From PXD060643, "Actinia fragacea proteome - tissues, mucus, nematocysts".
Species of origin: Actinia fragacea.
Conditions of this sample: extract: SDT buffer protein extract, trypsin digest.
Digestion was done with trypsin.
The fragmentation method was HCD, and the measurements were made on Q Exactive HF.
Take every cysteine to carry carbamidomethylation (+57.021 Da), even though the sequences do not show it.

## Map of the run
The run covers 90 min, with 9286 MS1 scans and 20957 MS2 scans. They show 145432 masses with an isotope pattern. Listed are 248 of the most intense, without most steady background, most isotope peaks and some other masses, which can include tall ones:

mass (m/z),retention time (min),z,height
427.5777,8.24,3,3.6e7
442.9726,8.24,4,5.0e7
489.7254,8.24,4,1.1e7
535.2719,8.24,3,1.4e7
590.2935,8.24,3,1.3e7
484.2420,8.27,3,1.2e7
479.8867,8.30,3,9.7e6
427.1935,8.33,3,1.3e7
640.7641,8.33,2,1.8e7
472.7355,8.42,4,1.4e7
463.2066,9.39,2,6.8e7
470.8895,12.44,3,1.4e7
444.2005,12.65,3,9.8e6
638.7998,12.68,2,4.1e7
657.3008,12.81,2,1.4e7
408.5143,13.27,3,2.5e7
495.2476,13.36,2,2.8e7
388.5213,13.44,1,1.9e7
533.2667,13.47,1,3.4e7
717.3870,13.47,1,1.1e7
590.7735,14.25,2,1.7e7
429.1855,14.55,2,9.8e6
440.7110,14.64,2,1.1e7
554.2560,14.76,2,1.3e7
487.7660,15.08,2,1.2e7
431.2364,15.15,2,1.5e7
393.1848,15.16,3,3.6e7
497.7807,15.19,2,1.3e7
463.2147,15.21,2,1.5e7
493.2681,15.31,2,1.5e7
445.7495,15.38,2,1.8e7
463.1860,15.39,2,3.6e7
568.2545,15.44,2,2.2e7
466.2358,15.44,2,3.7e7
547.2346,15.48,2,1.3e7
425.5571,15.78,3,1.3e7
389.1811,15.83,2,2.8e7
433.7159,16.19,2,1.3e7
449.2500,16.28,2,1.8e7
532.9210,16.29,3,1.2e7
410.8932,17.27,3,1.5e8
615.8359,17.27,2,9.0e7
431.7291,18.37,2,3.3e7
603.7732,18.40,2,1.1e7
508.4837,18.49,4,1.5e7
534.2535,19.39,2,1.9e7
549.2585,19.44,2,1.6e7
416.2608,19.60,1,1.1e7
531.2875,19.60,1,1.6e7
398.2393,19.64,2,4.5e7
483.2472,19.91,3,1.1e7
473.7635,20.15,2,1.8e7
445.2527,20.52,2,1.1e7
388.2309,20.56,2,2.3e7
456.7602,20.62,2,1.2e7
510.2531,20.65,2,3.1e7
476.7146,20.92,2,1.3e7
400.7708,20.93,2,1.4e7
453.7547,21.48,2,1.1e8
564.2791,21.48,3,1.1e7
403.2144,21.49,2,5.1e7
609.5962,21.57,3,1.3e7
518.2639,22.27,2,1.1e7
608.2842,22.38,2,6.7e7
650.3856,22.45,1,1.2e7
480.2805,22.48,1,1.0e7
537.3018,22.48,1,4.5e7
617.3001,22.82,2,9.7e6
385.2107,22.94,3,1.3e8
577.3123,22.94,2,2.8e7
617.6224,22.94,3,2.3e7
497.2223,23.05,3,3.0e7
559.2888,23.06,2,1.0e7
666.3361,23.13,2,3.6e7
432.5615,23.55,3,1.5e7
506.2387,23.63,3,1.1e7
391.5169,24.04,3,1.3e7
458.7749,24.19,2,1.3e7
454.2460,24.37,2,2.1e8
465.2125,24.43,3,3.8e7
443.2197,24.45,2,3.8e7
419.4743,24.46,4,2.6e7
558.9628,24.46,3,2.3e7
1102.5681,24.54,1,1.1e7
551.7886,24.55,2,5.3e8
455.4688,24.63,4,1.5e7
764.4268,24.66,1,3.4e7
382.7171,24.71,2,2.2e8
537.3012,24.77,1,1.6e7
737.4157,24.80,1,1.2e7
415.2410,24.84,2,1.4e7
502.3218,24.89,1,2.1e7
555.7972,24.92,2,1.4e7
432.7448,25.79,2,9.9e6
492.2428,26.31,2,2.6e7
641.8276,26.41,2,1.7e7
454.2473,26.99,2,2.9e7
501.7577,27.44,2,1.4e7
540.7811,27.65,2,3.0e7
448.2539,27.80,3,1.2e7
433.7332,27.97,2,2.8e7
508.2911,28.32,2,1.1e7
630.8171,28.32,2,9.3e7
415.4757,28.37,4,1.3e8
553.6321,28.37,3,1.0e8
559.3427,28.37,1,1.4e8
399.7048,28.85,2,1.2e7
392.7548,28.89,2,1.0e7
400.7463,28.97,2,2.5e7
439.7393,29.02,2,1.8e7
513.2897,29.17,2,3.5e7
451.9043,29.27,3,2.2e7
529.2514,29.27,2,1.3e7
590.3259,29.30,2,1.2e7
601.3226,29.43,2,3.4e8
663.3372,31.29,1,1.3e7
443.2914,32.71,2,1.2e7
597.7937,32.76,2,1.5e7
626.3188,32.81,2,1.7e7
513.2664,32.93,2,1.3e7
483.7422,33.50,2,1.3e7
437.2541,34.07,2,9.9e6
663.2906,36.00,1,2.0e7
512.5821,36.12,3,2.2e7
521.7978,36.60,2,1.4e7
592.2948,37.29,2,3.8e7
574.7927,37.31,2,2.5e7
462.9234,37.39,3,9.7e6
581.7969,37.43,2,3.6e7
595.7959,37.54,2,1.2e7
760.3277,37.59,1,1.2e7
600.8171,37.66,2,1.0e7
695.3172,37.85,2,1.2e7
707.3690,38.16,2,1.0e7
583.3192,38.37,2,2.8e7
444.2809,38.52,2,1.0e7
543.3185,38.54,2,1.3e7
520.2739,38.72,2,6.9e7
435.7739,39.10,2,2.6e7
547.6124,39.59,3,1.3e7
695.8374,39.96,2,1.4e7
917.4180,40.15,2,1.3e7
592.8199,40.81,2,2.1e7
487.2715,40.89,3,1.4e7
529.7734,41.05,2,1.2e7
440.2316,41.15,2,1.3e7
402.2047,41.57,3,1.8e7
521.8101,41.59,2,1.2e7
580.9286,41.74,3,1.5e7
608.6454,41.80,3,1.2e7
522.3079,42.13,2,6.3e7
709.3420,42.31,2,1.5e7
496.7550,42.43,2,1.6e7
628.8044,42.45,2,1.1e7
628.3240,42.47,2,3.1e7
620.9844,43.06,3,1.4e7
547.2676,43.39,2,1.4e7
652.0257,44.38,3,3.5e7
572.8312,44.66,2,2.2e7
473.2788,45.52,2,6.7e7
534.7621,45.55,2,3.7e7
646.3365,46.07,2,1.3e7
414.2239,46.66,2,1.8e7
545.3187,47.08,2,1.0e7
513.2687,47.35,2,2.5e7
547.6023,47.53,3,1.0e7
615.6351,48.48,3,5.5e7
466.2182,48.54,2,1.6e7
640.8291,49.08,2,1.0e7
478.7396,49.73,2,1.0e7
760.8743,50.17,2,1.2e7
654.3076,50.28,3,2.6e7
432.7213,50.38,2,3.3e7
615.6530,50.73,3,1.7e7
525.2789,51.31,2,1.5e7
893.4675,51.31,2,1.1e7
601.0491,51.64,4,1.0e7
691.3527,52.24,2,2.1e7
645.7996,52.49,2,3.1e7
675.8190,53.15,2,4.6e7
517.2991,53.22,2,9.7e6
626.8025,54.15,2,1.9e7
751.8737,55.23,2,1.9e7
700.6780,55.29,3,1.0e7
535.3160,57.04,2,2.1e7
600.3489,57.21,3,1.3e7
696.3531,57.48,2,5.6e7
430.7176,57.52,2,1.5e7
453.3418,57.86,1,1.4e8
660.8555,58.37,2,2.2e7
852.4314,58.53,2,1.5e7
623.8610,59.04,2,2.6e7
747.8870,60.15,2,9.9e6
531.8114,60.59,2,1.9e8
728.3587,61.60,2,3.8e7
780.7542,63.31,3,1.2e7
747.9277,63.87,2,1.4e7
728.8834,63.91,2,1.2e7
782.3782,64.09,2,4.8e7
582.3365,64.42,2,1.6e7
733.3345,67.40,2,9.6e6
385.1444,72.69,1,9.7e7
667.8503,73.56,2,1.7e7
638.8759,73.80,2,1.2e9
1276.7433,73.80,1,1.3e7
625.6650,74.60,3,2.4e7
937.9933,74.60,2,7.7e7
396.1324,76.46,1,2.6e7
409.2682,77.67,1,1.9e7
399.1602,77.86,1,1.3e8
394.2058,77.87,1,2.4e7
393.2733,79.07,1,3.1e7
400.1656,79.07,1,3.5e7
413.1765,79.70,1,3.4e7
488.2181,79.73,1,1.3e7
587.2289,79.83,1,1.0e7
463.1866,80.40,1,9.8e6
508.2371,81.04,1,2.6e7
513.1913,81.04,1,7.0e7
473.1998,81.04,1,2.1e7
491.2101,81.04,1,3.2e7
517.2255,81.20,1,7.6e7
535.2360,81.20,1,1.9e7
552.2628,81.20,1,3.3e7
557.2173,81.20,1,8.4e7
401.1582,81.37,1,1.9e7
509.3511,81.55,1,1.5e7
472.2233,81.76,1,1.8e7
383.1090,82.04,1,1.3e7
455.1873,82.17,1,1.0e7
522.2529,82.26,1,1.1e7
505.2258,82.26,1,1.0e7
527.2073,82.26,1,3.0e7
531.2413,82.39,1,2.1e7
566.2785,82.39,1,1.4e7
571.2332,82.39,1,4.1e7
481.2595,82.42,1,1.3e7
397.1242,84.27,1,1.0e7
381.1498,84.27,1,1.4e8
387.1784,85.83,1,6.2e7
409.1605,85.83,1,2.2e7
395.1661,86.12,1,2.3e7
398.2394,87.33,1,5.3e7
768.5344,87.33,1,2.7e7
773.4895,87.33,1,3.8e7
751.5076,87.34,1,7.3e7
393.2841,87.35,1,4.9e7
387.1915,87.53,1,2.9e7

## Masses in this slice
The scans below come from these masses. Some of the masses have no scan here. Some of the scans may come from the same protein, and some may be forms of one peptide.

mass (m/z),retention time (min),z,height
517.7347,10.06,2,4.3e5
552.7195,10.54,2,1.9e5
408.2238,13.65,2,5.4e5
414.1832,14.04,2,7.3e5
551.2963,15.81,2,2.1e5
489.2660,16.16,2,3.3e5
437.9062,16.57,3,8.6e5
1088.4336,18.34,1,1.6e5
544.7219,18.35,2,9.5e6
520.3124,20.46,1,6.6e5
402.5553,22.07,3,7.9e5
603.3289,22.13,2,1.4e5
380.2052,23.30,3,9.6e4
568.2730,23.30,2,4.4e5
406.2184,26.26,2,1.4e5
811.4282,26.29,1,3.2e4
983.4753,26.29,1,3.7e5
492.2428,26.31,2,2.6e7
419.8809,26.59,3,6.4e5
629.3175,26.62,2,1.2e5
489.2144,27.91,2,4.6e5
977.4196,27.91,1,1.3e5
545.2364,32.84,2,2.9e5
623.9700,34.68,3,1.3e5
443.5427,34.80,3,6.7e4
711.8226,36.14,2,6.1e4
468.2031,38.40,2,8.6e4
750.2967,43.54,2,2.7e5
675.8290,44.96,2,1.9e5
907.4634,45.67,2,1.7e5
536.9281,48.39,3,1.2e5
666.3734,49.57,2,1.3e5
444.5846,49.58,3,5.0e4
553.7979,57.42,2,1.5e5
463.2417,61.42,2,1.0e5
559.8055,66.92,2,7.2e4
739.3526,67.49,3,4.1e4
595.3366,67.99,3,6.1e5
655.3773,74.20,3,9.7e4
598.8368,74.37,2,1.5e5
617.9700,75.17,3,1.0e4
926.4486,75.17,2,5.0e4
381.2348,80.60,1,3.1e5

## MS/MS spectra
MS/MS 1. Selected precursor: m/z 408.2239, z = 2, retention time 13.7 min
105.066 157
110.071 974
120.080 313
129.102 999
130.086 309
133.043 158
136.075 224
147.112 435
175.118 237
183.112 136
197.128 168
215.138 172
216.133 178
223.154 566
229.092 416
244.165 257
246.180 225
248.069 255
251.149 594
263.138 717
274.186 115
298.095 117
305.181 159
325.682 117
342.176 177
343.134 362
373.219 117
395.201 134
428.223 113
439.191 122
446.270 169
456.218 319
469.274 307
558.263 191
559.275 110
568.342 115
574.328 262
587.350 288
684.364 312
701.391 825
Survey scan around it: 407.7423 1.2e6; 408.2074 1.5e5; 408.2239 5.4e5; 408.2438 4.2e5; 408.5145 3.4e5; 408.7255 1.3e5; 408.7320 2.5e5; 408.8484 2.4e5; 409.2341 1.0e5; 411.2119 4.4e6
Peak annotations: y1 = 147.11, y2 = 246.18, y5 = 587.35, y1-H2O = 129.10, y1-NH3 = 130.09
Potential peptides:
* PMLNNVK (0.25)
* HLSSKPF (0.25)
The fragments do not clearly separate these candidates.

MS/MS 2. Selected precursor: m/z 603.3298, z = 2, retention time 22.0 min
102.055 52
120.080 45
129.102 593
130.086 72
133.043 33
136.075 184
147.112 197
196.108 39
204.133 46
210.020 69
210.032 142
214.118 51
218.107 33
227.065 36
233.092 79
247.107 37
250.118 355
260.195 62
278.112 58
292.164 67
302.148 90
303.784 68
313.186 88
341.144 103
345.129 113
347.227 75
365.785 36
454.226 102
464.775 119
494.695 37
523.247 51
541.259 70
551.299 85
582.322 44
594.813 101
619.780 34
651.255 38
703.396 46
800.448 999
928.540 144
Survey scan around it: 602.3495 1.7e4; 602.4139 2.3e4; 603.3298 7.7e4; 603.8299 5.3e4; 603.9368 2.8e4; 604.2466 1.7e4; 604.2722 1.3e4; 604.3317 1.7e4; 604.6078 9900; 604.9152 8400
Peak annotations: y1 = 147.11, y2 = 260.20, y3 = 347.23, y6 = 703.40, y7 = 800.45, y8 = 928.54, y8++ = 464.78, b2 = 278.11, y1-H2O = 129.10, y1-NH3 = 130.09, a2 = 250.12, prec-NH3++ = 594.81, int(YK) = 292.16, int(PNE) = 341.14, int(PNEI) = 454.23, int(PNEIS) = 541.26, Imm-E = 102.06, Imm-Y = 136.08
Potential peptides:
* NYKPNEISLK (0.99)

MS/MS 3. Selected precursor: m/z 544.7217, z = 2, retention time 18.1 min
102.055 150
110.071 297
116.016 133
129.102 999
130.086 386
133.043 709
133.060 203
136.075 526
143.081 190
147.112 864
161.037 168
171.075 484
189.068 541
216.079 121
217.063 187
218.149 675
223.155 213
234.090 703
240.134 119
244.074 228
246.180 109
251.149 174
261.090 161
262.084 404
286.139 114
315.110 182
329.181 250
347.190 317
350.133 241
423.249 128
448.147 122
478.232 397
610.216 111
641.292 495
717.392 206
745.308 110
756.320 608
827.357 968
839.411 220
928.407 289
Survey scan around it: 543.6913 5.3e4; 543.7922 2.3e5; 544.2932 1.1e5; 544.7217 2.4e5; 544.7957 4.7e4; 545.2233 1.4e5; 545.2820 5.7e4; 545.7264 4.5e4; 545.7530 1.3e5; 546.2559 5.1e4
Peak annotations: y1 = 147.11, y2 = 218.15, y3 = 347.19, y4 = 478.23, y5 = 641.29, y6 = 756.32, y7 = 827.36, y8 = 928.41, b2 = 262.08, b4 = 448.15, y1-H2O = 129.10, y1-NH3 = 130.09, y3-H2O = 329.18, b2-H2O = 244.07, b3-H2O = 315.11, a1 = 133.04, a2 = 234.09, int(ME) = 261.09, int(ADY) = 350.13, Imm-E = 102.06, Imm-Y = 136.08
Potential peptides:
* CTADYMEAK (0.99)

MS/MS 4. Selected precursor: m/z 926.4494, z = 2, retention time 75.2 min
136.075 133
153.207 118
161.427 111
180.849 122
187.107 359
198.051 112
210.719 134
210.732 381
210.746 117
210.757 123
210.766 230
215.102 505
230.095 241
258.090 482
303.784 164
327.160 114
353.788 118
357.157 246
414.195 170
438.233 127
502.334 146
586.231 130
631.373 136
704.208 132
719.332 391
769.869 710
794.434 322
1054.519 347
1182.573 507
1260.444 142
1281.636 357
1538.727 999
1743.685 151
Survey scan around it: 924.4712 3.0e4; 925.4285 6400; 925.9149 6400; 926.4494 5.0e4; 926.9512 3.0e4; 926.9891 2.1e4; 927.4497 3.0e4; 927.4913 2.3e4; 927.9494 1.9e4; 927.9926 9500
Peak annotations: y4 = 502.33, y5 = 631.37, y6 = 794.43, y8 = 1054.52, y9 = 1182.57, y10 = 1281.64, y12 = 1538.73, y12++ = 769.87, b2 = 215.10, a2 = 187.11, int(PC-CO) = 230.10, int(PC) = 258.09, int(VPC) = 357.16, Imm-Y = 136.08
Potential peptides:
* DVVPCVQEMYETILR (0.99)

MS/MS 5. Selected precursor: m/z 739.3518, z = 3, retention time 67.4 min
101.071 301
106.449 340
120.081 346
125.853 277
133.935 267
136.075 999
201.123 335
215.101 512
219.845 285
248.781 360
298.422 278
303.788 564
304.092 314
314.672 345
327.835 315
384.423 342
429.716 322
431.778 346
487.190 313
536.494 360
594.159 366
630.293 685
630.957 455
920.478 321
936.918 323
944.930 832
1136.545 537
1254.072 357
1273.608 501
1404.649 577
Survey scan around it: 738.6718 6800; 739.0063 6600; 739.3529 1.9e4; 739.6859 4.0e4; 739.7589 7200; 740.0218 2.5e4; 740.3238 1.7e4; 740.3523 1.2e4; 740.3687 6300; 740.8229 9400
Peak annotations: y7 = 920.48, y9 = 1136.55, y10 = 1273.61, y11 = 1404.65, y15++ = 944.93, y15+++ = 630.29, b2 = 215.10, Imm-F = 120.08
Potential peptides:
* VDIPCNIMHTDNFLEEIR (0.90)

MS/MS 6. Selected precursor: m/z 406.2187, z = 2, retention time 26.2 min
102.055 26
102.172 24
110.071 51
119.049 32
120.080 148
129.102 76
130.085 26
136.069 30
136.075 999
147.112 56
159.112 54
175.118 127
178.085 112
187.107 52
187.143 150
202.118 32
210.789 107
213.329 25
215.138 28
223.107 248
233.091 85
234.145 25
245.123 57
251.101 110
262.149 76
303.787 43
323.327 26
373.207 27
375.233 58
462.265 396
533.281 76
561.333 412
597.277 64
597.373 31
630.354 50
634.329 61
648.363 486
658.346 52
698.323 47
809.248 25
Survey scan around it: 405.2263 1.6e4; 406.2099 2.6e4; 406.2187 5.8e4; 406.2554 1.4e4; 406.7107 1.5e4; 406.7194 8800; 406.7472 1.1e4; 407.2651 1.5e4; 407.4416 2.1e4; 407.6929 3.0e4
Peak annotations: y1 = 175.12, y2 = 262.15, y3 = 375.23, y4 = 462.27, y5 = 561.33, y6 = 648.36, b2 = 251.10, y2-NH3 = 245.12, y6-H2O = 630.35, b2-H2O = 233.09, a2 = 223.11, int(SV-CO) = 159.11, int(SV) = 187.11, Imm-Y = 136.08
Potential peptides:
* YSVSISR (0.99)

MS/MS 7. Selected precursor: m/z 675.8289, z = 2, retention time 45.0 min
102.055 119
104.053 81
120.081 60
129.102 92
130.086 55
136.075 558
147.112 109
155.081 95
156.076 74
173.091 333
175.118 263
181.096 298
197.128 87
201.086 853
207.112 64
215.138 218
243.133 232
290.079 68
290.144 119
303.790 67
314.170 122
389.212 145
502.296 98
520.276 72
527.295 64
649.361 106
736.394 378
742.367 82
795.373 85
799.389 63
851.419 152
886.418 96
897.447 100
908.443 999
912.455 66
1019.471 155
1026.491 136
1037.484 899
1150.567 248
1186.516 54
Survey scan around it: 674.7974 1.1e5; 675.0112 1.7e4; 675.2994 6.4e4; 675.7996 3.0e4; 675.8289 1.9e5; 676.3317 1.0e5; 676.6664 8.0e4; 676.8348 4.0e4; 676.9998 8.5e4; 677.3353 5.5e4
Peak annotations: y1 = 175.12, y2 = 290.14, y3 = 389.21, y4 = 502.30, y5 = 649.36, y6 = 736.39, y7 = 851.42, y8 = 908.44, y9 = 1037.48, y10 = 1150.57, b2 = 201.09, b3 = 314.17, y9-H2O = 1019.47, a2 = 173.09, int(EI-CO) = 215.14, int(EI) = 243.13, Imm-E = 102.06, Imm-F = 120.08
Potential peptides:
* AEIEGDSFIVDR (0.99)

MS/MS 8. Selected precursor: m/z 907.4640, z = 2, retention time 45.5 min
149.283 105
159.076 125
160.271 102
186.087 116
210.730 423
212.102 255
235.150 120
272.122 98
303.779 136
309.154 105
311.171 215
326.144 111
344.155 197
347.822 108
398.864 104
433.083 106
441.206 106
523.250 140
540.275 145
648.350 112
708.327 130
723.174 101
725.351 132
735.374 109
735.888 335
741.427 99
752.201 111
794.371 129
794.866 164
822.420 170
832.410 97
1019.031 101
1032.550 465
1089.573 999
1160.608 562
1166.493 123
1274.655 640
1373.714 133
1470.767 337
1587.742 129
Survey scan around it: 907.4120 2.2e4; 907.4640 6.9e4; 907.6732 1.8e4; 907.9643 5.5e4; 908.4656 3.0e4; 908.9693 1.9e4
Peak annotations: y6 = 648.35, y7 = 735.37, y8 = 822.42, y10 = 1032.55, y11 = 1089.57, y12 = 1160.61, y13 = 1274.66, y14 = 1373.71, y15 = 1470.77, y15++ = 735.89, b2 = 159.08, b4 = 344.16, b5 = 441.21, b6 = 540.28, b8 = 725.35, b3-H2O = 212.10, b4-H2O = 326.14, b6-NH3 = 523.25, b8-NH3 = 708.33, int(AN) = 186.09, int(NPV) = 311.17
Potential peptides:
* GTANPVNAGPISSLTESAK (0.99)

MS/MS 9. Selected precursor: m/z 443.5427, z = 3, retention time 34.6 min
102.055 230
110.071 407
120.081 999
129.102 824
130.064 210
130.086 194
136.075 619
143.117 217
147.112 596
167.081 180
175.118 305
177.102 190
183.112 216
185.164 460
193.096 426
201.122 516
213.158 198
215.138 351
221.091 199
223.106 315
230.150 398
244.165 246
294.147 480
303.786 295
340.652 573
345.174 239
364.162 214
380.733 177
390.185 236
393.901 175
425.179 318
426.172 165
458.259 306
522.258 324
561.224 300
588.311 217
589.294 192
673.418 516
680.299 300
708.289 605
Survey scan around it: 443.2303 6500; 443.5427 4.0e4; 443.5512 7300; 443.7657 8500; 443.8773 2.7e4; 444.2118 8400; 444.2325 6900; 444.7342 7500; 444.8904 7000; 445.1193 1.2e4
Peak annotations: -
Potential peptides: no reliable match

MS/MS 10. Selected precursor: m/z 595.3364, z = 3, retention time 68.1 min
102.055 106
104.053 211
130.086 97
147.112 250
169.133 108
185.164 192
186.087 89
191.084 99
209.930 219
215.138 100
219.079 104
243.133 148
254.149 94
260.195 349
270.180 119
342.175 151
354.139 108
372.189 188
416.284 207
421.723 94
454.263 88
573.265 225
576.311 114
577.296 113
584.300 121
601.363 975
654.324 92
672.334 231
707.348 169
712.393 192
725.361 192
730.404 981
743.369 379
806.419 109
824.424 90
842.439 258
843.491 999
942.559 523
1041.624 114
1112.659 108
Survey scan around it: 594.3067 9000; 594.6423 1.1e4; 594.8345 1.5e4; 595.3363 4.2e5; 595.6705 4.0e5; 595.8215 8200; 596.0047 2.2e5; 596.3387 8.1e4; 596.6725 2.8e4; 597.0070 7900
Peak annotations: y1 = 147.11, y2 = 260.20, y4 = 416.28, y6 = 601.36, y7 = 730.40, y8 = 843.49, y9 = 942.56, y10 = 1041.62, y11 = 1112.66, b2 = 219.08, b6 = 573.27, b7 = 672.33, b8 = 743.37, b9 = 842.44, y1-NH3 = 130.09, y7-H2O = 712.39, b7-H2O = 654.32, b8-H2O = 725.36, b9-H2O = 824.42, a2 = 191.08, int(GQ) = 186.09, int(LE-CO) = 215.14, int(LE) = 243.13, int(GPV) = 254.15, int(VVA) = 270.18, int(GQGV) = 342.18, Imm-E = 102.06, Imm-M = 104.05
Potential peptides:
* MSTGPVVAVVLEGQGVIK (0.99)

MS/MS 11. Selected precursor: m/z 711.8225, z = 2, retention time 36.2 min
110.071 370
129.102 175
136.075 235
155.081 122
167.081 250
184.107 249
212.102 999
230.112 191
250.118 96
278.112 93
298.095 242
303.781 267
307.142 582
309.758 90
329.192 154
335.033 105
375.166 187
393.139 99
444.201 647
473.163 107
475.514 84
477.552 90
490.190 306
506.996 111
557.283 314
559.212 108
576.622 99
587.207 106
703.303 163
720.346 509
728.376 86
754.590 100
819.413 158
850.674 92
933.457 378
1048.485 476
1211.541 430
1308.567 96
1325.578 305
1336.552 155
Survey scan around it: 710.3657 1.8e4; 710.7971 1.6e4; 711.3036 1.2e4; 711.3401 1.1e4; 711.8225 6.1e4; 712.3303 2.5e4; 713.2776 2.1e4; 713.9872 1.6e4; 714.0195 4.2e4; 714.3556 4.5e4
Peak annotations: y2 = 307.14, y3 = 444.20, y4 = 557.28, y5 = 720.35, y6 = 819.41, y7 = 933.46, y8 = 1048.49, y9 = 1211.54, y10 = 1325.58, b2 = 212.10, b3 = 375.17, b4 = 490.19, b6 = 703.30, y1-H2O = 129.10, y10-NH3 = 1308.57, b4-NH3 = 473.16, b5-NH3 = 587.21, a2 = 184.11, int(NY-CO) = 250.12, int(NY) = 278.11, int(HC) = 298.10, int(NYD) = 393.14, Imm-H = 110.07, Imm-Y = 136.08
Potential peptides:
* PNYDNVYLHCK (0.99)

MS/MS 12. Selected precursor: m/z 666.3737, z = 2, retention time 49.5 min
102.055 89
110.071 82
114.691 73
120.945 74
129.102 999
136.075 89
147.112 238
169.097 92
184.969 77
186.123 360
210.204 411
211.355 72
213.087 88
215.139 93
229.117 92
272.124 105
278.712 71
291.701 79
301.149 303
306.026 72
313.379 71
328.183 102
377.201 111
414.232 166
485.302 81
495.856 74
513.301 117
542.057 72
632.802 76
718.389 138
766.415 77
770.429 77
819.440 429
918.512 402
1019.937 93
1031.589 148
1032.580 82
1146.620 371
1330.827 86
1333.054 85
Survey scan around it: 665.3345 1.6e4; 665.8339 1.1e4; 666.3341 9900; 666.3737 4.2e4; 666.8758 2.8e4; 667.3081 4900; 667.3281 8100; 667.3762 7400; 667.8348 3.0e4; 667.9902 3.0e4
Peak annotations: y1 = 147.11, y3 = 377.20, y6 = 718.39, y7 = 819.44, y8 = 918.51, y9 = 1031.59, y10 = 1146.62, b2 = 186.12, b3 = 301.15, b4 = 414.23, b5 = 513.30, y1-H2O = 129.10, b2-NH3 = 169.10, a5 = 485.30, int(LT) = 215.14, int(DL) = 229.12, int(DLV) = 328.18, Imm-E = 102.06
Potential peptides:
* GKDLVTDLLTEK (0.99)

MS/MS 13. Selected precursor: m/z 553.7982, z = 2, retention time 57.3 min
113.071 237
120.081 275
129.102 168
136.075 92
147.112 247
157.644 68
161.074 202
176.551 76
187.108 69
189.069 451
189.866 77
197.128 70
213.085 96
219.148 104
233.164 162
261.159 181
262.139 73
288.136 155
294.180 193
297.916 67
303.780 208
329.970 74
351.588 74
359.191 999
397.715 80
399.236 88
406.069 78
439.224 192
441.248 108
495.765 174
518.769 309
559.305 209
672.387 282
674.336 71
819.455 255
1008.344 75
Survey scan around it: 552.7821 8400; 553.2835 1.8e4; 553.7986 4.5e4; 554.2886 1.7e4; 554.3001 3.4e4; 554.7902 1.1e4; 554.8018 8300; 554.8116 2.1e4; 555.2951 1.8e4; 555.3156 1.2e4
Peak annotations: y1 = 147.11, y2 = 262.14, y3 = 359.19, y5 = 559.31, y6 = 672.39, y7 = 819.46, b2 = 189.07, b3 = 288.14, y1-H2O = 129.10, a2 = 161.07, int(PD) = 213.09, int(FL-CO) = 233.16, int(FL) = 261.16, Imm-F = 120.08
Potential peptides:
* GMVFLSIPDK (0.99)

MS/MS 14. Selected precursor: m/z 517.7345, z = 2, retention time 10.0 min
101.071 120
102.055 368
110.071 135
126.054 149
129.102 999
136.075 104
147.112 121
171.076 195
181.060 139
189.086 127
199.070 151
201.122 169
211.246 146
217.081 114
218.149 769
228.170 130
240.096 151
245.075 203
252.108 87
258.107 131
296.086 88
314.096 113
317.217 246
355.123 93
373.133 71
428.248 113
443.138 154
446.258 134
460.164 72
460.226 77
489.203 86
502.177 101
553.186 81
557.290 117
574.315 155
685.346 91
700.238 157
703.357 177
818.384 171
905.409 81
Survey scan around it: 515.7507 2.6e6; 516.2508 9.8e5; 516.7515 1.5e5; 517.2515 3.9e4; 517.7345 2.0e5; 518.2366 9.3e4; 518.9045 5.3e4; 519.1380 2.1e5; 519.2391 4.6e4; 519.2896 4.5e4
Peak annotations: y2 = 218.15, y3 = 317.22, y4 = 446.26, y5 = 574.32, y6 = 703.36, y7 = 818.38, y8 = 905.41, b2 = 217.08, y2-NH3 = 201.12, y4-H2O = 428.25, y5-NH3 = 557.29, y6-H2O = 685.35, b2-H2O = 199.07, b3-H2O = 314.10, b4-H2O = 443.14, b6-H2O = 700.24, a1 = 102.06, a2 = 189.09, int(VK) = 228.17, int(EQ-H2O) = 240.10, int(DE) = 245.08, int(EQ) = 258.11, int(DEQ-H2O) = 355.12, int(DEQ) = 373.13, int(SDEQ) = 460.16, int(DEQE) = 502.18, Imm-Q = 101.07
Potential peptides:
* ESDEQEVKA (0.99)

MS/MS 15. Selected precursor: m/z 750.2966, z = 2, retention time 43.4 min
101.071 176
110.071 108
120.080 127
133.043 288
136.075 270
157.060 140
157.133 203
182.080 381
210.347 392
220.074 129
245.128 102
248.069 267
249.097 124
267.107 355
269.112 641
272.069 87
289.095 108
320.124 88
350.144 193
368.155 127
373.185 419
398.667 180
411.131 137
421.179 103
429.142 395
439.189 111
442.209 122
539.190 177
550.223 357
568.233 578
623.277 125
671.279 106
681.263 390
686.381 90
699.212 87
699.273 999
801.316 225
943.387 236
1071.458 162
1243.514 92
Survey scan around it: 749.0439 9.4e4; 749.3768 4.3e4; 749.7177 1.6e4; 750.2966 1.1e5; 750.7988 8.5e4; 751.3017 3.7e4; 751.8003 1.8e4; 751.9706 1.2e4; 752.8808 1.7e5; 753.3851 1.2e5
Peak annotations: y1 = 182.08, y2 = 269.11, y3 = 429.14, y6 = 801.32, b2 = 267.11, b3 = 368.16, b4 = 439.19, b5 = 568.23, b6 = 699.27, b6++ = 350.14, b7++ = 398.67, b8 = 943.39, b9 = 1071.46, y3-H2O = 411.13, y4-H2O = 539.19, b2-H2O = 249.10, b4-H2O = 421.18, b5-H2O = 550.22, b6-H2O = 681.26, a6 = 671.28, int(CS-CO) = 220.07, int(PF) = 245.13, int(CS) = 248.07, int(QC) = 289.10, int(PFQ) = 373.19, Imm-Q = 101.07, Imm-H = 110.07, Imm-F = 120.08, Imm-C(cam) = 133.04, Imm-Y = 136.08
Potential peptides:
* EHTAEMPFQCSY (0.99)

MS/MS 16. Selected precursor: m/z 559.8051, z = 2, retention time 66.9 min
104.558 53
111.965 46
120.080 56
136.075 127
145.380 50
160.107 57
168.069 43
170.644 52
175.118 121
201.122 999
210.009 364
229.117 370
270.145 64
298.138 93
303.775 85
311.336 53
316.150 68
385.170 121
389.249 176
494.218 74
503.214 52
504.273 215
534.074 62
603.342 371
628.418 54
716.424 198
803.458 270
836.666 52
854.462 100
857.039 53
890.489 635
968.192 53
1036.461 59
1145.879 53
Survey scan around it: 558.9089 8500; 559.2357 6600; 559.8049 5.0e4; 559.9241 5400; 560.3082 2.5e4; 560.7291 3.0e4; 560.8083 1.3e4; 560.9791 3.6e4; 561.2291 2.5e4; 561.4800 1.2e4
Peak annotations: y1 = 175.12, y3 = 389.25, y4 = 504.27, y5 = 603.34, y6 = 716.42, y7 = 803.46, y8 = 890.49, b2 = 229.12, b3 = 316.15, b3-H2O = 298.14, b4-H2O = 385.17, a2 = 201.12
Potential peptides:
* DLSSLVDTLR (0.99)

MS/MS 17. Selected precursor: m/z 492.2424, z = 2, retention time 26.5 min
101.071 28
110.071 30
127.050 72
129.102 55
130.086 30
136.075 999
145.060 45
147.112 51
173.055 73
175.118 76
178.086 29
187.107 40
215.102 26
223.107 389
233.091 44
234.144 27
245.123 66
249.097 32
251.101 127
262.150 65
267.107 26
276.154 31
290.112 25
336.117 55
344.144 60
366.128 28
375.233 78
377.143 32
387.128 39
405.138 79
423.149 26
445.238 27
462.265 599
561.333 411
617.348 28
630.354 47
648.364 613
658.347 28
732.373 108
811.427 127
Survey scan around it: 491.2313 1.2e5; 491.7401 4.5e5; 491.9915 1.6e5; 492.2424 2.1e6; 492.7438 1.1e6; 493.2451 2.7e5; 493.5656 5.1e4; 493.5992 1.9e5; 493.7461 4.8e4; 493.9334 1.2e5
Relative to scan 6, this peptide measures about 172.05 Da heavier. Recurring here: that scan's y1, y2, y3, y4, y5 and y6. Shifted by that mass: scan 6's b2 to 423.15 (b4 here).
Peak annotations: y1 = 175.12, y2 = 262.15, y3 = 375.23, y4 = 462.27, y5 = 561.33, y6 = 648.36, y7 = 811.43, b2 = 173.06, b3 = 336.12, b4 = 423.15, y2-NH3 = 245.12, y4-NH3 = 445.24, y6-H2O = 630.35, b4-H2O = 405.14, a2 = 145.06, int(SV) = 187.11, int(YS-CO) = 223.11, int(YS-H2O) = 233.09, int(YS) = 251.10, int(DYS) = 366.13, Imm-Y = 136.08
Potential peptides:
* GDYSVSISR (0.99)

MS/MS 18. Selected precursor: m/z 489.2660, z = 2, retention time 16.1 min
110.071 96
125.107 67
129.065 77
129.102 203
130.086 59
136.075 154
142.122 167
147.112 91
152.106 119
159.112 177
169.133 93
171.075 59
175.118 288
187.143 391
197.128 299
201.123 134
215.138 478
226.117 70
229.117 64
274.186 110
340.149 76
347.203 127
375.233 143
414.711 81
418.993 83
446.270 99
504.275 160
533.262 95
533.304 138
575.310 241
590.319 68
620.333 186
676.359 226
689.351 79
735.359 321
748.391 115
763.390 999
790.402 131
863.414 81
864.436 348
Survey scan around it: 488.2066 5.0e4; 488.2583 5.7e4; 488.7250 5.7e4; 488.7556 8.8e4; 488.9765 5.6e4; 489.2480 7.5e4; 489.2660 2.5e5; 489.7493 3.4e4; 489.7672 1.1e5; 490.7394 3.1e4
Peak annotations: y1 = 175.12, y3 = 375.23, y4 = 504.28, y5 = 575.31, y6 = 676.36, y7 = 763.39, y8 = 864.44, b2 = 215.14, b2-H2O = 197.13, a2 = 187.14, int(SI) = 201.12
Potential peptides:
* LTSTAESIR (0.99)

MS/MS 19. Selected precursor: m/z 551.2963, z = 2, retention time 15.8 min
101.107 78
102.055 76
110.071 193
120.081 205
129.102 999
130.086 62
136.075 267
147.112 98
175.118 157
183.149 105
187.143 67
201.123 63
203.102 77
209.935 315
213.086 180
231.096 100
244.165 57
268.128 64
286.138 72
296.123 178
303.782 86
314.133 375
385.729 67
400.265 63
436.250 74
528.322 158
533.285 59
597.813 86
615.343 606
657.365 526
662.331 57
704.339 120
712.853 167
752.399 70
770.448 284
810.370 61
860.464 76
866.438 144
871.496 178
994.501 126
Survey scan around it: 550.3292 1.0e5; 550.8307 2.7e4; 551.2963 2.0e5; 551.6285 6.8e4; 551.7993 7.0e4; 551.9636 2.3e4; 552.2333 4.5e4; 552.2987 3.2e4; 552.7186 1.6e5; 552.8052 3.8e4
Peak annotations: y1 = 147.11, y2 = 244.17, y3 = 400.27, y4 = 528.32, y5 = 657.37, y6 = 770.45, y6++ = 385.73, y7 = 871.50, y7++ = 436.25, b2 = 231.10, y1-H2O = 129.10, y1-NH3 = 130.09, b2-H2O = 213.09, b3-H2O = 314.13, a1 = 102.06, a2 = 203.10, Imm-K = 101.11
Potential peptides:
* (+42.01)-STTIEQRPK (0.99)

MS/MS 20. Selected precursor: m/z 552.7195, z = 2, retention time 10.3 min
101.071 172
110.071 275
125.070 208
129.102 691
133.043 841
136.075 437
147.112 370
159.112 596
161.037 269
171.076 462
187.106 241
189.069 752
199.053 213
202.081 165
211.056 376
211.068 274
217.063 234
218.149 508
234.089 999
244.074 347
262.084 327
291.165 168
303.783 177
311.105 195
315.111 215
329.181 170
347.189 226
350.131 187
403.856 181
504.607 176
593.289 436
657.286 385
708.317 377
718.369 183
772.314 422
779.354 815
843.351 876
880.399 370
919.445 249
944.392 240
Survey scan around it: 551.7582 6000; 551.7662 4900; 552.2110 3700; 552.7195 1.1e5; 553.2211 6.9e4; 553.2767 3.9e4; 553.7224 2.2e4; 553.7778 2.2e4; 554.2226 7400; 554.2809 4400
Against scan 3, the neutral mass is about 16.00 Da heavier. The peaks in common include scan 3's b2, y1, y2 and y3. Moved by the same mass: scan 3's y5 to 657.29, y6 to 772.31, y7 to 843.35, y8 to 944.39.
Peak annotations: y1 = 147.11, y2 = 218.15, y3 = 347.19, y5 = 657.29, y6 = 772.31, y7 = 843.35, y8 = 944.39, b2 = 262.08, y1-H2O = 129.10, y3-H2O = 329.18, y5-CH4SO = 593.29, y6-CH4SO = 708.32, y7-CH4SO = 779.35, y8-CH4SO = 880.40, b2-H2O = 244.07, b3-H2O = 315.11, a1 = 133.04, a2 = 234.09, int(YM(+15.99)) = 311.11, int(ADY) = 350.13, Imm-Y = 136.08
Potential peptides:
* CTADYM(+15.99)EAK (0.99)

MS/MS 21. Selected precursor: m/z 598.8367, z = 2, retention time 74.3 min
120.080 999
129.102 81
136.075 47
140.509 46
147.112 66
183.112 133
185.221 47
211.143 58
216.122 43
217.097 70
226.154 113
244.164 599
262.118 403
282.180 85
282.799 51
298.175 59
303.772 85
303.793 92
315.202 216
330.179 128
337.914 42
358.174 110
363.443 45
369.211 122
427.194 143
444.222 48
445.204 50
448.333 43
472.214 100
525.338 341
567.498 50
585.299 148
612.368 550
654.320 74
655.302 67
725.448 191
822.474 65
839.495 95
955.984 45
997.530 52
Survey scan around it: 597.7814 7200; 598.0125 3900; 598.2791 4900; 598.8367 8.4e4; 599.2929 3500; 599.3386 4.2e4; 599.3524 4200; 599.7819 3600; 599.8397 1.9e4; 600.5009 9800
Peak annotations: y1 = 147.11, y2 = 244.16, y3 = 315.20, y5 = 525.34, y6 = 612.37, y7 = 725.45, y8 = 839.50, b3 = 358.17, b4 = 472.21, b5 = 585.30, y1-H2O = 129.10, y2-H2O = 226.15, y3-NH3 = 298.18, y8-NH3 = 822.47, b6-H2O = 654.32, b6-NH3 = 655.30, a2 = 183.11, a3 = 330.18, a4 = 444.22, int(PL) = 211.14, int(FN) = 262.12, int(PLA) = 282.18, int(SPLA) = 369.21, Imm-F = 120.08
Potential peptides:
* (-17.03)-QVFNLSPLAPK (0.99)

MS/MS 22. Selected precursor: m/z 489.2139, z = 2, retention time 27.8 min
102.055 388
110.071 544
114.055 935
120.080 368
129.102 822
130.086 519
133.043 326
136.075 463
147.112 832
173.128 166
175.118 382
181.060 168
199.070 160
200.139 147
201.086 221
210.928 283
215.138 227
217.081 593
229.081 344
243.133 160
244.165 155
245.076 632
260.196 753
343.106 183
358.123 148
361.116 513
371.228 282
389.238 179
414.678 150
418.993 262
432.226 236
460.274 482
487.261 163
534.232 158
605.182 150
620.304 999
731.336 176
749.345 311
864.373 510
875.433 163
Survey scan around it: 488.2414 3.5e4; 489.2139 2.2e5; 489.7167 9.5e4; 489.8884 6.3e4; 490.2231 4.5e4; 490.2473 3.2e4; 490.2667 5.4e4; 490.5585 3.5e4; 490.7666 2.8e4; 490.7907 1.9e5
Peak annotations: y1 = 147.11, y2 = 260.20, y3 = 389.24, y4 = 460.27, y5 = 620.30, y6 = 749.35, y7 = 864.37, b1 = 114.06, b2 = 229.08, b3 = 358.12, y1-H2O = 129.10, y1-NH3 = 130.09, y3-H2O = 371.23, y6-H2O = 731.34, a2 = 201.09, int(EL-CO) = 215.14, int(DE-CO) = 217.08, int(EL) = 243.13, int(DE) = 245.08, int(ECA-H2O) = 343.11, int(ECA) = 361.12, Imm-E = 102.06, Imm-C(cam) = 133.04
Potential peptides:
* (+42.01)-ADECAELK (0.99)

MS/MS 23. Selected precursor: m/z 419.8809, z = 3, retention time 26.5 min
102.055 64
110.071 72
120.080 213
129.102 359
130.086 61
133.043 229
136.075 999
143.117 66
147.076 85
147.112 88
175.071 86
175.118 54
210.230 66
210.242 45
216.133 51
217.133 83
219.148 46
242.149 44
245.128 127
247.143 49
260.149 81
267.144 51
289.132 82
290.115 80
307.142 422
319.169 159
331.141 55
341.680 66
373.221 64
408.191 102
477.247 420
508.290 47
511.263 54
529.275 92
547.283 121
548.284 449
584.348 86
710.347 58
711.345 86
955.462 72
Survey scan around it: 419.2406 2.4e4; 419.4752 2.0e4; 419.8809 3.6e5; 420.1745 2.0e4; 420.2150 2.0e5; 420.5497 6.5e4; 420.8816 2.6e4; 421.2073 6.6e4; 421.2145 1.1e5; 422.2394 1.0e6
Peak annotations: y1 = 147.11, y2 = 307.14, y4 = 477.25, y5 = 548.28, y6 = 711.35, y8 = 955.46, b2 = 175.07, b5 = 547.28, b6 = 710.35, y1-H2O = 129.10, y1-NH3 = 130.09, y2-H2O = 289.13, y2-NH3 = 290.12, b5-H2O = 529.28, a2 = 147.08, int(SK) = 216.13, int(PF-CO) = 217.13, int(AGL) = 242.15, int(PF) = 245.13, int(GLC) = 331.14, int(KPF) = 373.22, int(PFY) = 408.19, Imm-F = 120.08, Imm-C(cam) = 133.04, Imm-Y = 136.08
Potential peptides:
* SSKPFYAGLCK (0.99)

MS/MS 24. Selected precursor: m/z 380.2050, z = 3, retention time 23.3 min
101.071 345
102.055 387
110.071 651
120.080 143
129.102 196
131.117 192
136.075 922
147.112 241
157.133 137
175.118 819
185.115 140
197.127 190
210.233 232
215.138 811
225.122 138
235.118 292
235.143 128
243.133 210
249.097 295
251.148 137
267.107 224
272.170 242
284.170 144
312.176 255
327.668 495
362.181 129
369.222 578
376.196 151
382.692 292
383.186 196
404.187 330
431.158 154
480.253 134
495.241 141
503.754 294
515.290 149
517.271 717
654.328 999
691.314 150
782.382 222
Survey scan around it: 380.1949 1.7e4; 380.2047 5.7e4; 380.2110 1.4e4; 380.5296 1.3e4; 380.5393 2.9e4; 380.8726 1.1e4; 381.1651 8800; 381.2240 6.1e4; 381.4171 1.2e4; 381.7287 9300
Peak annotations: y1 = 175.12, y3 = 404.19, y4 = 517.27, y5 = 654.33, y5++ = 327.67, y6 = 782.38, b2 = 243.13, y6-H2O++ = 382.69, y6-NH3++ = 383.19, y8-H2O++ = 503.75, b2-H2O = 225.12, a2 = 215.14, int(HL) = 251.15, Imm-Q = 101.07, Imm-E = 102.06, Imm-H = 110.07
Potential peptides:
* LELQHLNDR selected as M+1 (0.99)

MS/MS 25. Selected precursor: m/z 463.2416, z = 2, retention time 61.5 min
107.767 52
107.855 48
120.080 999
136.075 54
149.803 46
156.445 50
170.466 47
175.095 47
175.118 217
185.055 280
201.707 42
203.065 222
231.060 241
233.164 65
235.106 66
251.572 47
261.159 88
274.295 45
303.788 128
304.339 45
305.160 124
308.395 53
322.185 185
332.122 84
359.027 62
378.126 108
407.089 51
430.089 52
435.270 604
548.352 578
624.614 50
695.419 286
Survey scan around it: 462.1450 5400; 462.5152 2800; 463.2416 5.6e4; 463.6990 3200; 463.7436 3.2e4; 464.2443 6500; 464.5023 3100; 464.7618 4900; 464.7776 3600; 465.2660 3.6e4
Peak annotations: y1 = 175.12, y2 = 322.19, y3 = 435.27, y4 = 548.35, y5 = 695.42, b2 = 231.06, b3 = 378.13, y2-NH3 = 305.16, a2 = 203.07, int(FI-CO) = 233.16, int(FI) = 261.16, Imm-F = 120.08
Potential peptides:
* DDFIIFR (0.98)

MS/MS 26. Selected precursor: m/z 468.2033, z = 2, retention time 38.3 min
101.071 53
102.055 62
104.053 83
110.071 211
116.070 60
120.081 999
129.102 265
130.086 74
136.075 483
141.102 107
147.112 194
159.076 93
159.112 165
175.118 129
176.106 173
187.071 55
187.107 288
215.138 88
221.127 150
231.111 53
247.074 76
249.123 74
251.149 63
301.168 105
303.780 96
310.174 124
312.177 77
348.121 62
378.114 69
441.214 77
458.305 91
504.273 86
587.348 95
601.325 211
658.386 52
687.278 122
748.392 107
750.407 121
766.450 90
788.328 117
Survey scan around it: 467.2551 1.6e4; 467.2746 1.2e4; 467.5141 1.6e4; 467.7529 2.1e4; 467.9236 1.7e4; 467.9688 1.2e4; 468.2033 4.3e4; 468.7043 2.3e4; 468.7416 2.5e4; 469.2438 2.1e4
Peak annotations: y1 = 147.11, y2 = 310.17, y3 = 441.21, y5 = 687.28, y6 = 788.33, b2 = 249.12, y1-H2O = 129.10, y1-NH3 = 130.09, b2-H2O = 231.11, a2 = 221.13, int(MD) = 247.07, int(TMD) = 348.12, int(MDM) = 378.11, Imm-M = 104.05, Imm-F = 120.08, Imm-Y = 136.08
Potential peptides:
* FTMDMYK (0.99)

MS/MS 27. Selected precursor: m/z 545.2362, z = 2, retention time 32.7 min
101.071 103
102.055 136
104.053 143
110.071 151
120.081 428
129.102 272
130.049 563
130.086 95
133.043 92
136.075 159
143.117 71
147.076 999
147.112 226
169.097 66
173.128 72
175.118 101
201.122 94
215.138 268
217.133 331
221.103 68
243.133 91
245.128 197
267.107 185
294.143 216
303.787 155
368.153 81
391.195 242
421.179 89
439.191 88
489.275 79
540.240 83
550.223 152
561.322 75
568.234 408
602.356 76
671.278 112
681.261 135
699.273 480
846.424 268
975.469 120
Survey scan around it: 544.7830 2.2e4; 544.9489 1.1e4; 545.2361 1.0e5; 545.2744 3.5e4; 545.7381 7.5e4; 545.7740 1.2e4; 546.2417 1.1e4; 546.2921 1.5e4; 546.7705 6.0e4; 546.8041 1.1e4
Against scan 15, the neutral mass is about 410.12 Da lighter. The peaks in common include scan 15's b2, b3, b4, b5 and b6. Shifted by that mass: that scan's y6 to 391.20 (y3 here).
Peak annotations: y1 = 147.08, y2 = 294.14, y3 = 391.20, b2 = 267.11, b3 = 368.15, b4 = 439.19, b5 = 568.23, b6 = 699.27, y1-NH3 = 130.05, b4-H2O = 421.18, b5-H2O = 550.22, b6-H2O = 681.26, a1 = 102.06, a5 = 540.24, a6 = 671.28, int(PF-CO) = 217.13, int(PF) = 245.13, Imm-Q = 101.07, Imm-M = 104.05, Imm-H = 110.07, Imm-F = 120.08
Potential peptides:
* EHTAEMPFQ (0.98)

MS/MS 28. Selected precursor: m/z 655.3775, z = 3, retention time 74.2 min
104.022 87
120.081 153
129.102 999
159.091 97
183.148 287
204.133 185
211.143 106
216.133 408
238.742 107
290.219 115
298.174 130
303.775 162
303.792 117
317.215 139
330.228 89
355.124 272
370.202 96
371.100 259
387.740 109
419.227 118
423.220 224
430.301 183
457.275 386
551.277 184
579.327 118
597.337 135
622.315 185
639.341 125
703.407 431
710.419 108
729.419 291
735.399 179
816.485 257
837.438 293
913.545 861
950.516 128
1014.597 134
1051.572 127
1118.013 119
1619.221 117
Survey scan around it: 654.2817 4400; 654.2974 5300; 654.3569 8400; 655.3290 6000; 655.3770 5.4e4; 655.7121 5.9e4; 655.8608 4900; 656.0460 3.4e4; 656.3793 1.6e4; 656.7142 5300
Peak annotations: y2 = 204.13, y3 = 317.22, y4 = 430.30, y6 = 703.41, y7 = 816.49, y8 = 913.55, y8++ = 457.28, y9 = 1014.60, b2 = 216.13, b8 = 837.44, b8++ = 419.23, b9 = 950.52, b10 = 1051.57, y1-H2O = 129.10, int(PI-CO) = 183.15, int(PI) = 211.14, int(PIS) = 298.17, int(PPID) = 423.22, int(PPIDQ) = 551.28, int(PISWL) = 597.34, int(PPIDQA) = 622.32, int(PISWLI) = 710.42, Imm-W = 159.09
Potential peptides:
* SKPPIDQALTPISWLIGK (0.99)

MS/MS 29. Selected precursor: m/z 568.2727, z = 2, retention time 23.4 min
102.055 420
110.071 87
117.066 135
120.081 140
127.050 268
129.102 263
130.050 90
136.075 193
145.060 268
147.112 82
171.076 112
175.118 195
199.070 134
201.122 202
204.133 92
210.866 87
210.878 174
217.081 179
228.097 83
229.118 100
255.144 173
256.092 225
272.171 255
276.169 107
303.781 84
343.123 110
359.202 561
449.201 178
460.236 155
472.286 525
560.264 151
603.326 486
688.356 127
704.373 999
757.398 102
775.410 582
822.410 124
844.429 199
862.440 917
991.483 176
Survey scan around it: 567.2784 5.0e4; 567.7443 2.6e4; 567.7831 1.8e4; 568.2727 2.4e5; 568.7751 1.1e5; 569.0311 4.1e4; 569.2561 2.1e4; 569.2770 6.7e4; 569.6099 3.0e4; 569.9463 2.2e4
Peak annotations: y1 = 175.12, y2 = 272.17, y3 = 359.20, y4 = 472.29, y5 = 603.33, y6 = 704.37, y7 = 775.41, y8 = 862.44, y9 = 991.48, b2 = 145.06, y2-NH3 = 255.14, y7-H2O = 757.40, y8-H2O = 844.43, b2-H2O = 127.05, b3-H2O = 256.09, b4-H2O = 343.12, a2 = 117.07, int(SE-H2O) = 199.07, int(LS) = 201.12, int(SE) = 217.08, Imm-E = 102.06
Potential peptides:
* GSESATMLSPR (0.99)

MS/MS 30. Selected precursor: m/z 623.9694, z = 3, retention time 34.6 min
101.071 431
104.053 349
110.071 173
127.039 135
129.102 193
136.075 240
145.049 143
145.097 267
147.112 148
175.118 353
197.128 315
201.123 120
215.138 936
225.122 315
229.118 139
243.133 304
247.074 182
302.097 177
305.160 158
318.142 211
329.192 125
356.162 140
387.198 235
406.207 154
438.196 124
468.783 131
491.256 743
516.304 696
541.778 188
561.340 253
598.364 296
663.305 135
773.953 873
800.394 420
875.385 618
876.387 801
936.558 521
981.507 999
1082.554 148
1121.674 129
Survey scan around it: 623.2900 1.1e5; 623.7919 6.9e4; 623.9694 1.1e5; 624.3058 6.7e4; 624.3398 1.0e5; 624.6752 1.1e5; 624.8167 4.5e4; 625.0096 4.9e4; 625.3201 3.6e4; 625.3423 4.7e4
Peak annotations: y1 = 147.11, y10 = 981.51, y10++ = 491.26, y11 = 1082.55, y11++ = 541.78, b2 = 243.13, y1-H2O = 129.10, b2-H2O = 225.12, b3-H2O = 356.16, a2 = 215.14, int(DAD) = 302.10, Imm-Q = 101.07, Imm-M = 104.05, Imm-H = 110.07
Potential peptides:
* ELMDADLTPGSHAGQTVK (0.60)

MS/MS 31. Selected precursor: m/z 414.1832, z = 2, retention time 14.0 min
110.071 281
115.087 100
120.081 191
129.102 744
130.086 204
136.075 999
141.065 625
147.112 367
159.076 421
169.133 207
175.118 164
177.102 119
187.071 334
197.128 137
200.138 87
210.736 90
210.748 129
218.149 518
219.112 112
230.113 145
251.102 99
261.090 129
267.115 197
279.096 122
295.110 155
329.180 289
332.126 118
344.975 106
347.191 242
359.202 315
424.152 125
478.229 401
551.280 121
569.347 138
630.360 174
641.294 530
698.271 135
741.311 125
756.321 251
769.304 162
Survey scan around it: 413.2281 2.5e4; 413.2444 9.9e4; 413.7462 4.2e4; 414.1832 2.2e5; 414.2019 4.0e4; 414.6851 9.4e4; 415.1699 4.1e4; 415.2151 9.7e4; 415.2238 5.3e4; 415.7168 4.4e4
Relative to scan 3, this peptide measures about 261.08 Da lighter. The peaks in common include that scan's y1, y2, y3, y4, y5 and y6. Shifted by that mass: that scan's b4 to 187.07 (b2 here).
Peak annotations: y1 = 147.11, y2 = 218.15, y3 = 347.19, y4 = 478.23, y5 = 641.29, y6 = 756.32, b2 = 187.07, y1-H2O = 129.10, y1-NH3 = 130.09, y2-H2O = 200.14, y3-H2O = 329.18, b3-H2O = 332.13, a2 = 159.08, int(DY-CO) = 251.10, int(ME) = 261.09, int(YM-CO) = 267.12, int(DY) = 279.10, int(YM) = 295.11, int(YME) = 424.15, Imm-Y = 136.08
Potential peptides:
* ADYMEAK (0.99)

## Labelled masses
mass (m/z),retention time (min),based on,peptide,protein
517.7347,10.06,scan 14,ESDEQEVKA,HIV Tat-specific factor 1-like (A0A6P8IJX9)
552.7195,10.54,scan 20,CTADYM(+15.99)EAK,ZP domain-containing protein-like (A0A6P8IIX3)
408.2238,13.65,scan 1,PMLNNVK (only a guess),-
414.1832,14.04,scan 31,ADYMEAK,ZP domain-containing protein-like (A0A6P8IIX3)
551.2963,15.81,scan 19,(+42.01)-STTIEQRPK,YTH domain-containing family protein 1-like (A0A6P8ISQ0)
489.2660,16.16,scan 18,LTSTAESIR,Probable aminopeptidase NPEPL1 (A0A6P8IY42)
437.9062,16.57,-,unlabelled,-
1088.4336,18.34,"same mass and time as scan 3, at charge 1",CTADYMEAK,ZP domain-containing protein-like (A0A6P8IIX3)
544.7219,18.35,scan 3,CTADYMEAK,ZP domain-containing protein-like (A0A6P8IIX3)
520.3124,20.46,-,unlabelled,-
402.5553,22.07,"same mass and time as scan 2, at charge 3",NYKPNEISLK,Heat shock protein beta-6-like (A0A6P8IQR8)
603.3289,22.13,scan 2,NYKPNEISLK,Heat shock protein beta-6-like (A0A6P8IQR8)
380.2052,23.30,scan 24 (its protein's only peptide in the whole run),LELQHLNDR selected as M+1,Lamin-A-like isoform X2 (A0A6P8IXY5) (rests on one peptide)
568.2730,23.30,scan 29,GSESATMLSPR,Carboxypeptidase Q (A0A6P8H8F7)
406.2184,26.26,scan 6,YSVSISR,Nucleoside diphosphate kinase (A0A6P8I8H1)
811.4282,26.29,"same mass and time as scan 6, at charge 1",YSVSISR,Nucleoside diphosphate kinase (A0A6P8I8H1)
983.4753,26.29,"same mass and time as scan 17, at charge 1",GDYSVSISR,Nucleoside diphosphate kinase (A0A6P8I8H1)
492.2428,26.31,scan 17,GDYSVSISR,Nucleoside diphosphate kinase (A0A6P8I8H1)
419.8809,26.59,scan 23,SSKPFYAGLCK,Nucleoside diphosphate kinase (A0A6P8I8H1)
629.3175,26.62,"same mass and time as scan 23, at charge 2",SSKPFYAGLCK,Nucleoside diphosphate kinase (A0A6P8I8H1)
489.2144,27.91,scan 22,(+42.01)-ADECAELK,HIV Tat-specific factor 1-like (A0A6P8IJX9)
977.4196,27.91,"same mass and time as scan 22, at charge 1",(+42.01)-ADECAELK,HIV Tat-specific factor 1-like (A0A6P8IJX9)
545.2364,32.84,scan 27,EHTAEMPFQ,ZP domain-containing protein-like (A0A6P8IIX3)
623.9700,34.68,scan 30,ELMDADLTPGSHAGQTVK (uncertain),"Uncharacterized protein LOC116290008 (A0A6P8H8T6), if the peptide is right"
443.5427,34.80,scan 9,unlabelled,-
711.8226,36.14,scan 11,PNYDNVYLHCK,ZP domain-containing protein-like (A0A6P8IIX3)
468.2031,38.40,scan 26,FTMDMYK,ZP domain-containing protein-like (A0A6P8IIX3)
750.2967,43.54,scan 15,EHTAEMPFQCSY,ZP domain-containing protein-like (A0A6P8IIX3)
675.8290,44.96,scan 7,AEIEGDSFIVDR,coproporphyrinogen oxidase (A0A6P8HGW6)
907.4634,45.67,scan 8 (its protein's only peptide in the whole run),GTANPVNAGPISSLTESAK,Late endosomal/lysosomal adaptor and MAPK and MTOR activator 5 (A0A6P8HA96) (rests on one peptide)
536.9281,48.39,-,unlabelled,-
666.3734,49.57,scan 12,GKDLVTDLLTEK,Far upstream element-binding protein 3-like isoform X1 (A0A6P8H924)
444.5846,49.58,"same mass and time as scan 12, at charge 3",GKDLVTDLLTEK,Far upstream element-binding protein 3-like isoform X1 (A0A6P8H924)
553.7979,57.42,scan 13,GMVFLSIPDK,4-hydroxyphenylpyruvate dioxygenase (A0A6P8H8F0)
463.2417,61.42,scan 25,DDFIIFR,ZP domain-containing protein-like (A0A6P8IIX3)
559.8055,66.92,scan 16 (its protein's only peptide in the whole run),DLSSLVDTLR,Lamin-A-like isoform X2 (A0A6P8IXY5) (rests on one peptide)
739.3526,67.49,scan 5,VDIPCNIMHTDNFLEEIR,Probable aminopeptidase NPEPL1 (A0A6P8IY42)
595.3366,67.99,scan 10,MSTGPVVAVVLEGQGVIK,Nucleoside diphosphate kinase (A0A6P8I8H1)
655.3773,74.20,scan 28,SKPPIDQALTPISWLIGK,THAP domain-containing protein 4-like (A0A6P8HNA9)
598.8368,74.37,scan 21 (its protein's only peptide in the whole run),(-17.03)-QVFNLSPLAPK,Uncharacterized protein LOC116288635 (A0A6P8H4P1) (rests on one peptide)
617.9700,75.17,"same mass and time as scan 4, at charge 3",DVVPCVQEMYETILR,AP complex subunit beta (A0A6P8HJ22)
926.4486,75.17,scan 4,DVVPCVQEMYETILR,AP complex subunit beta (A0A6P8HJ22)
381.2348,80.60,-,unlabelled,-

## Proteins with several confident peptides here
- Scans 3, 11, 15, 20, 25, 26, 27 and 31: 7 peptides of ZP domain-containing protein-like (LOC116301744, A0A6P8IIX3, Actinia tenebrosa). These scans cover residues 45-53, 81-87, 128-139, 169-175 and 261-271 of its 379 residues.
- Scans 5 and 18: 2 peptides of Probable aminopeptidase NPEPL1 (LOC116306163, A0A6P8IY42, Actinia tenebrosa). These scans cover residues 165-173 and 179-196 of its 503 residues.
- Scans 6, 10, 17 and 23: 4 peptides of Nucleoside diphosphate kinase (LOC116296968, A0A6P8I8H1, Actinia tenebrosa). These scans cover residues 57-67, 69-86 and 107-115 of its 151 residues.
- Scans 14 and 22: 2 peptides of HIV Tat-specific factor 1-like (LOC116301984, A0A6P8IJX9, Actinia tenebrosa). These scans cover residues 2-9 and 194-202 of its 202 residues.
- Scans 16 and 24: 2 peptides of Lamin-A-like isoform X2 (LOC116306100, A0A6P8IXY5, Actinia tenebrosa). These scans cover residues 38-46 and 302-311 of its 573 residues.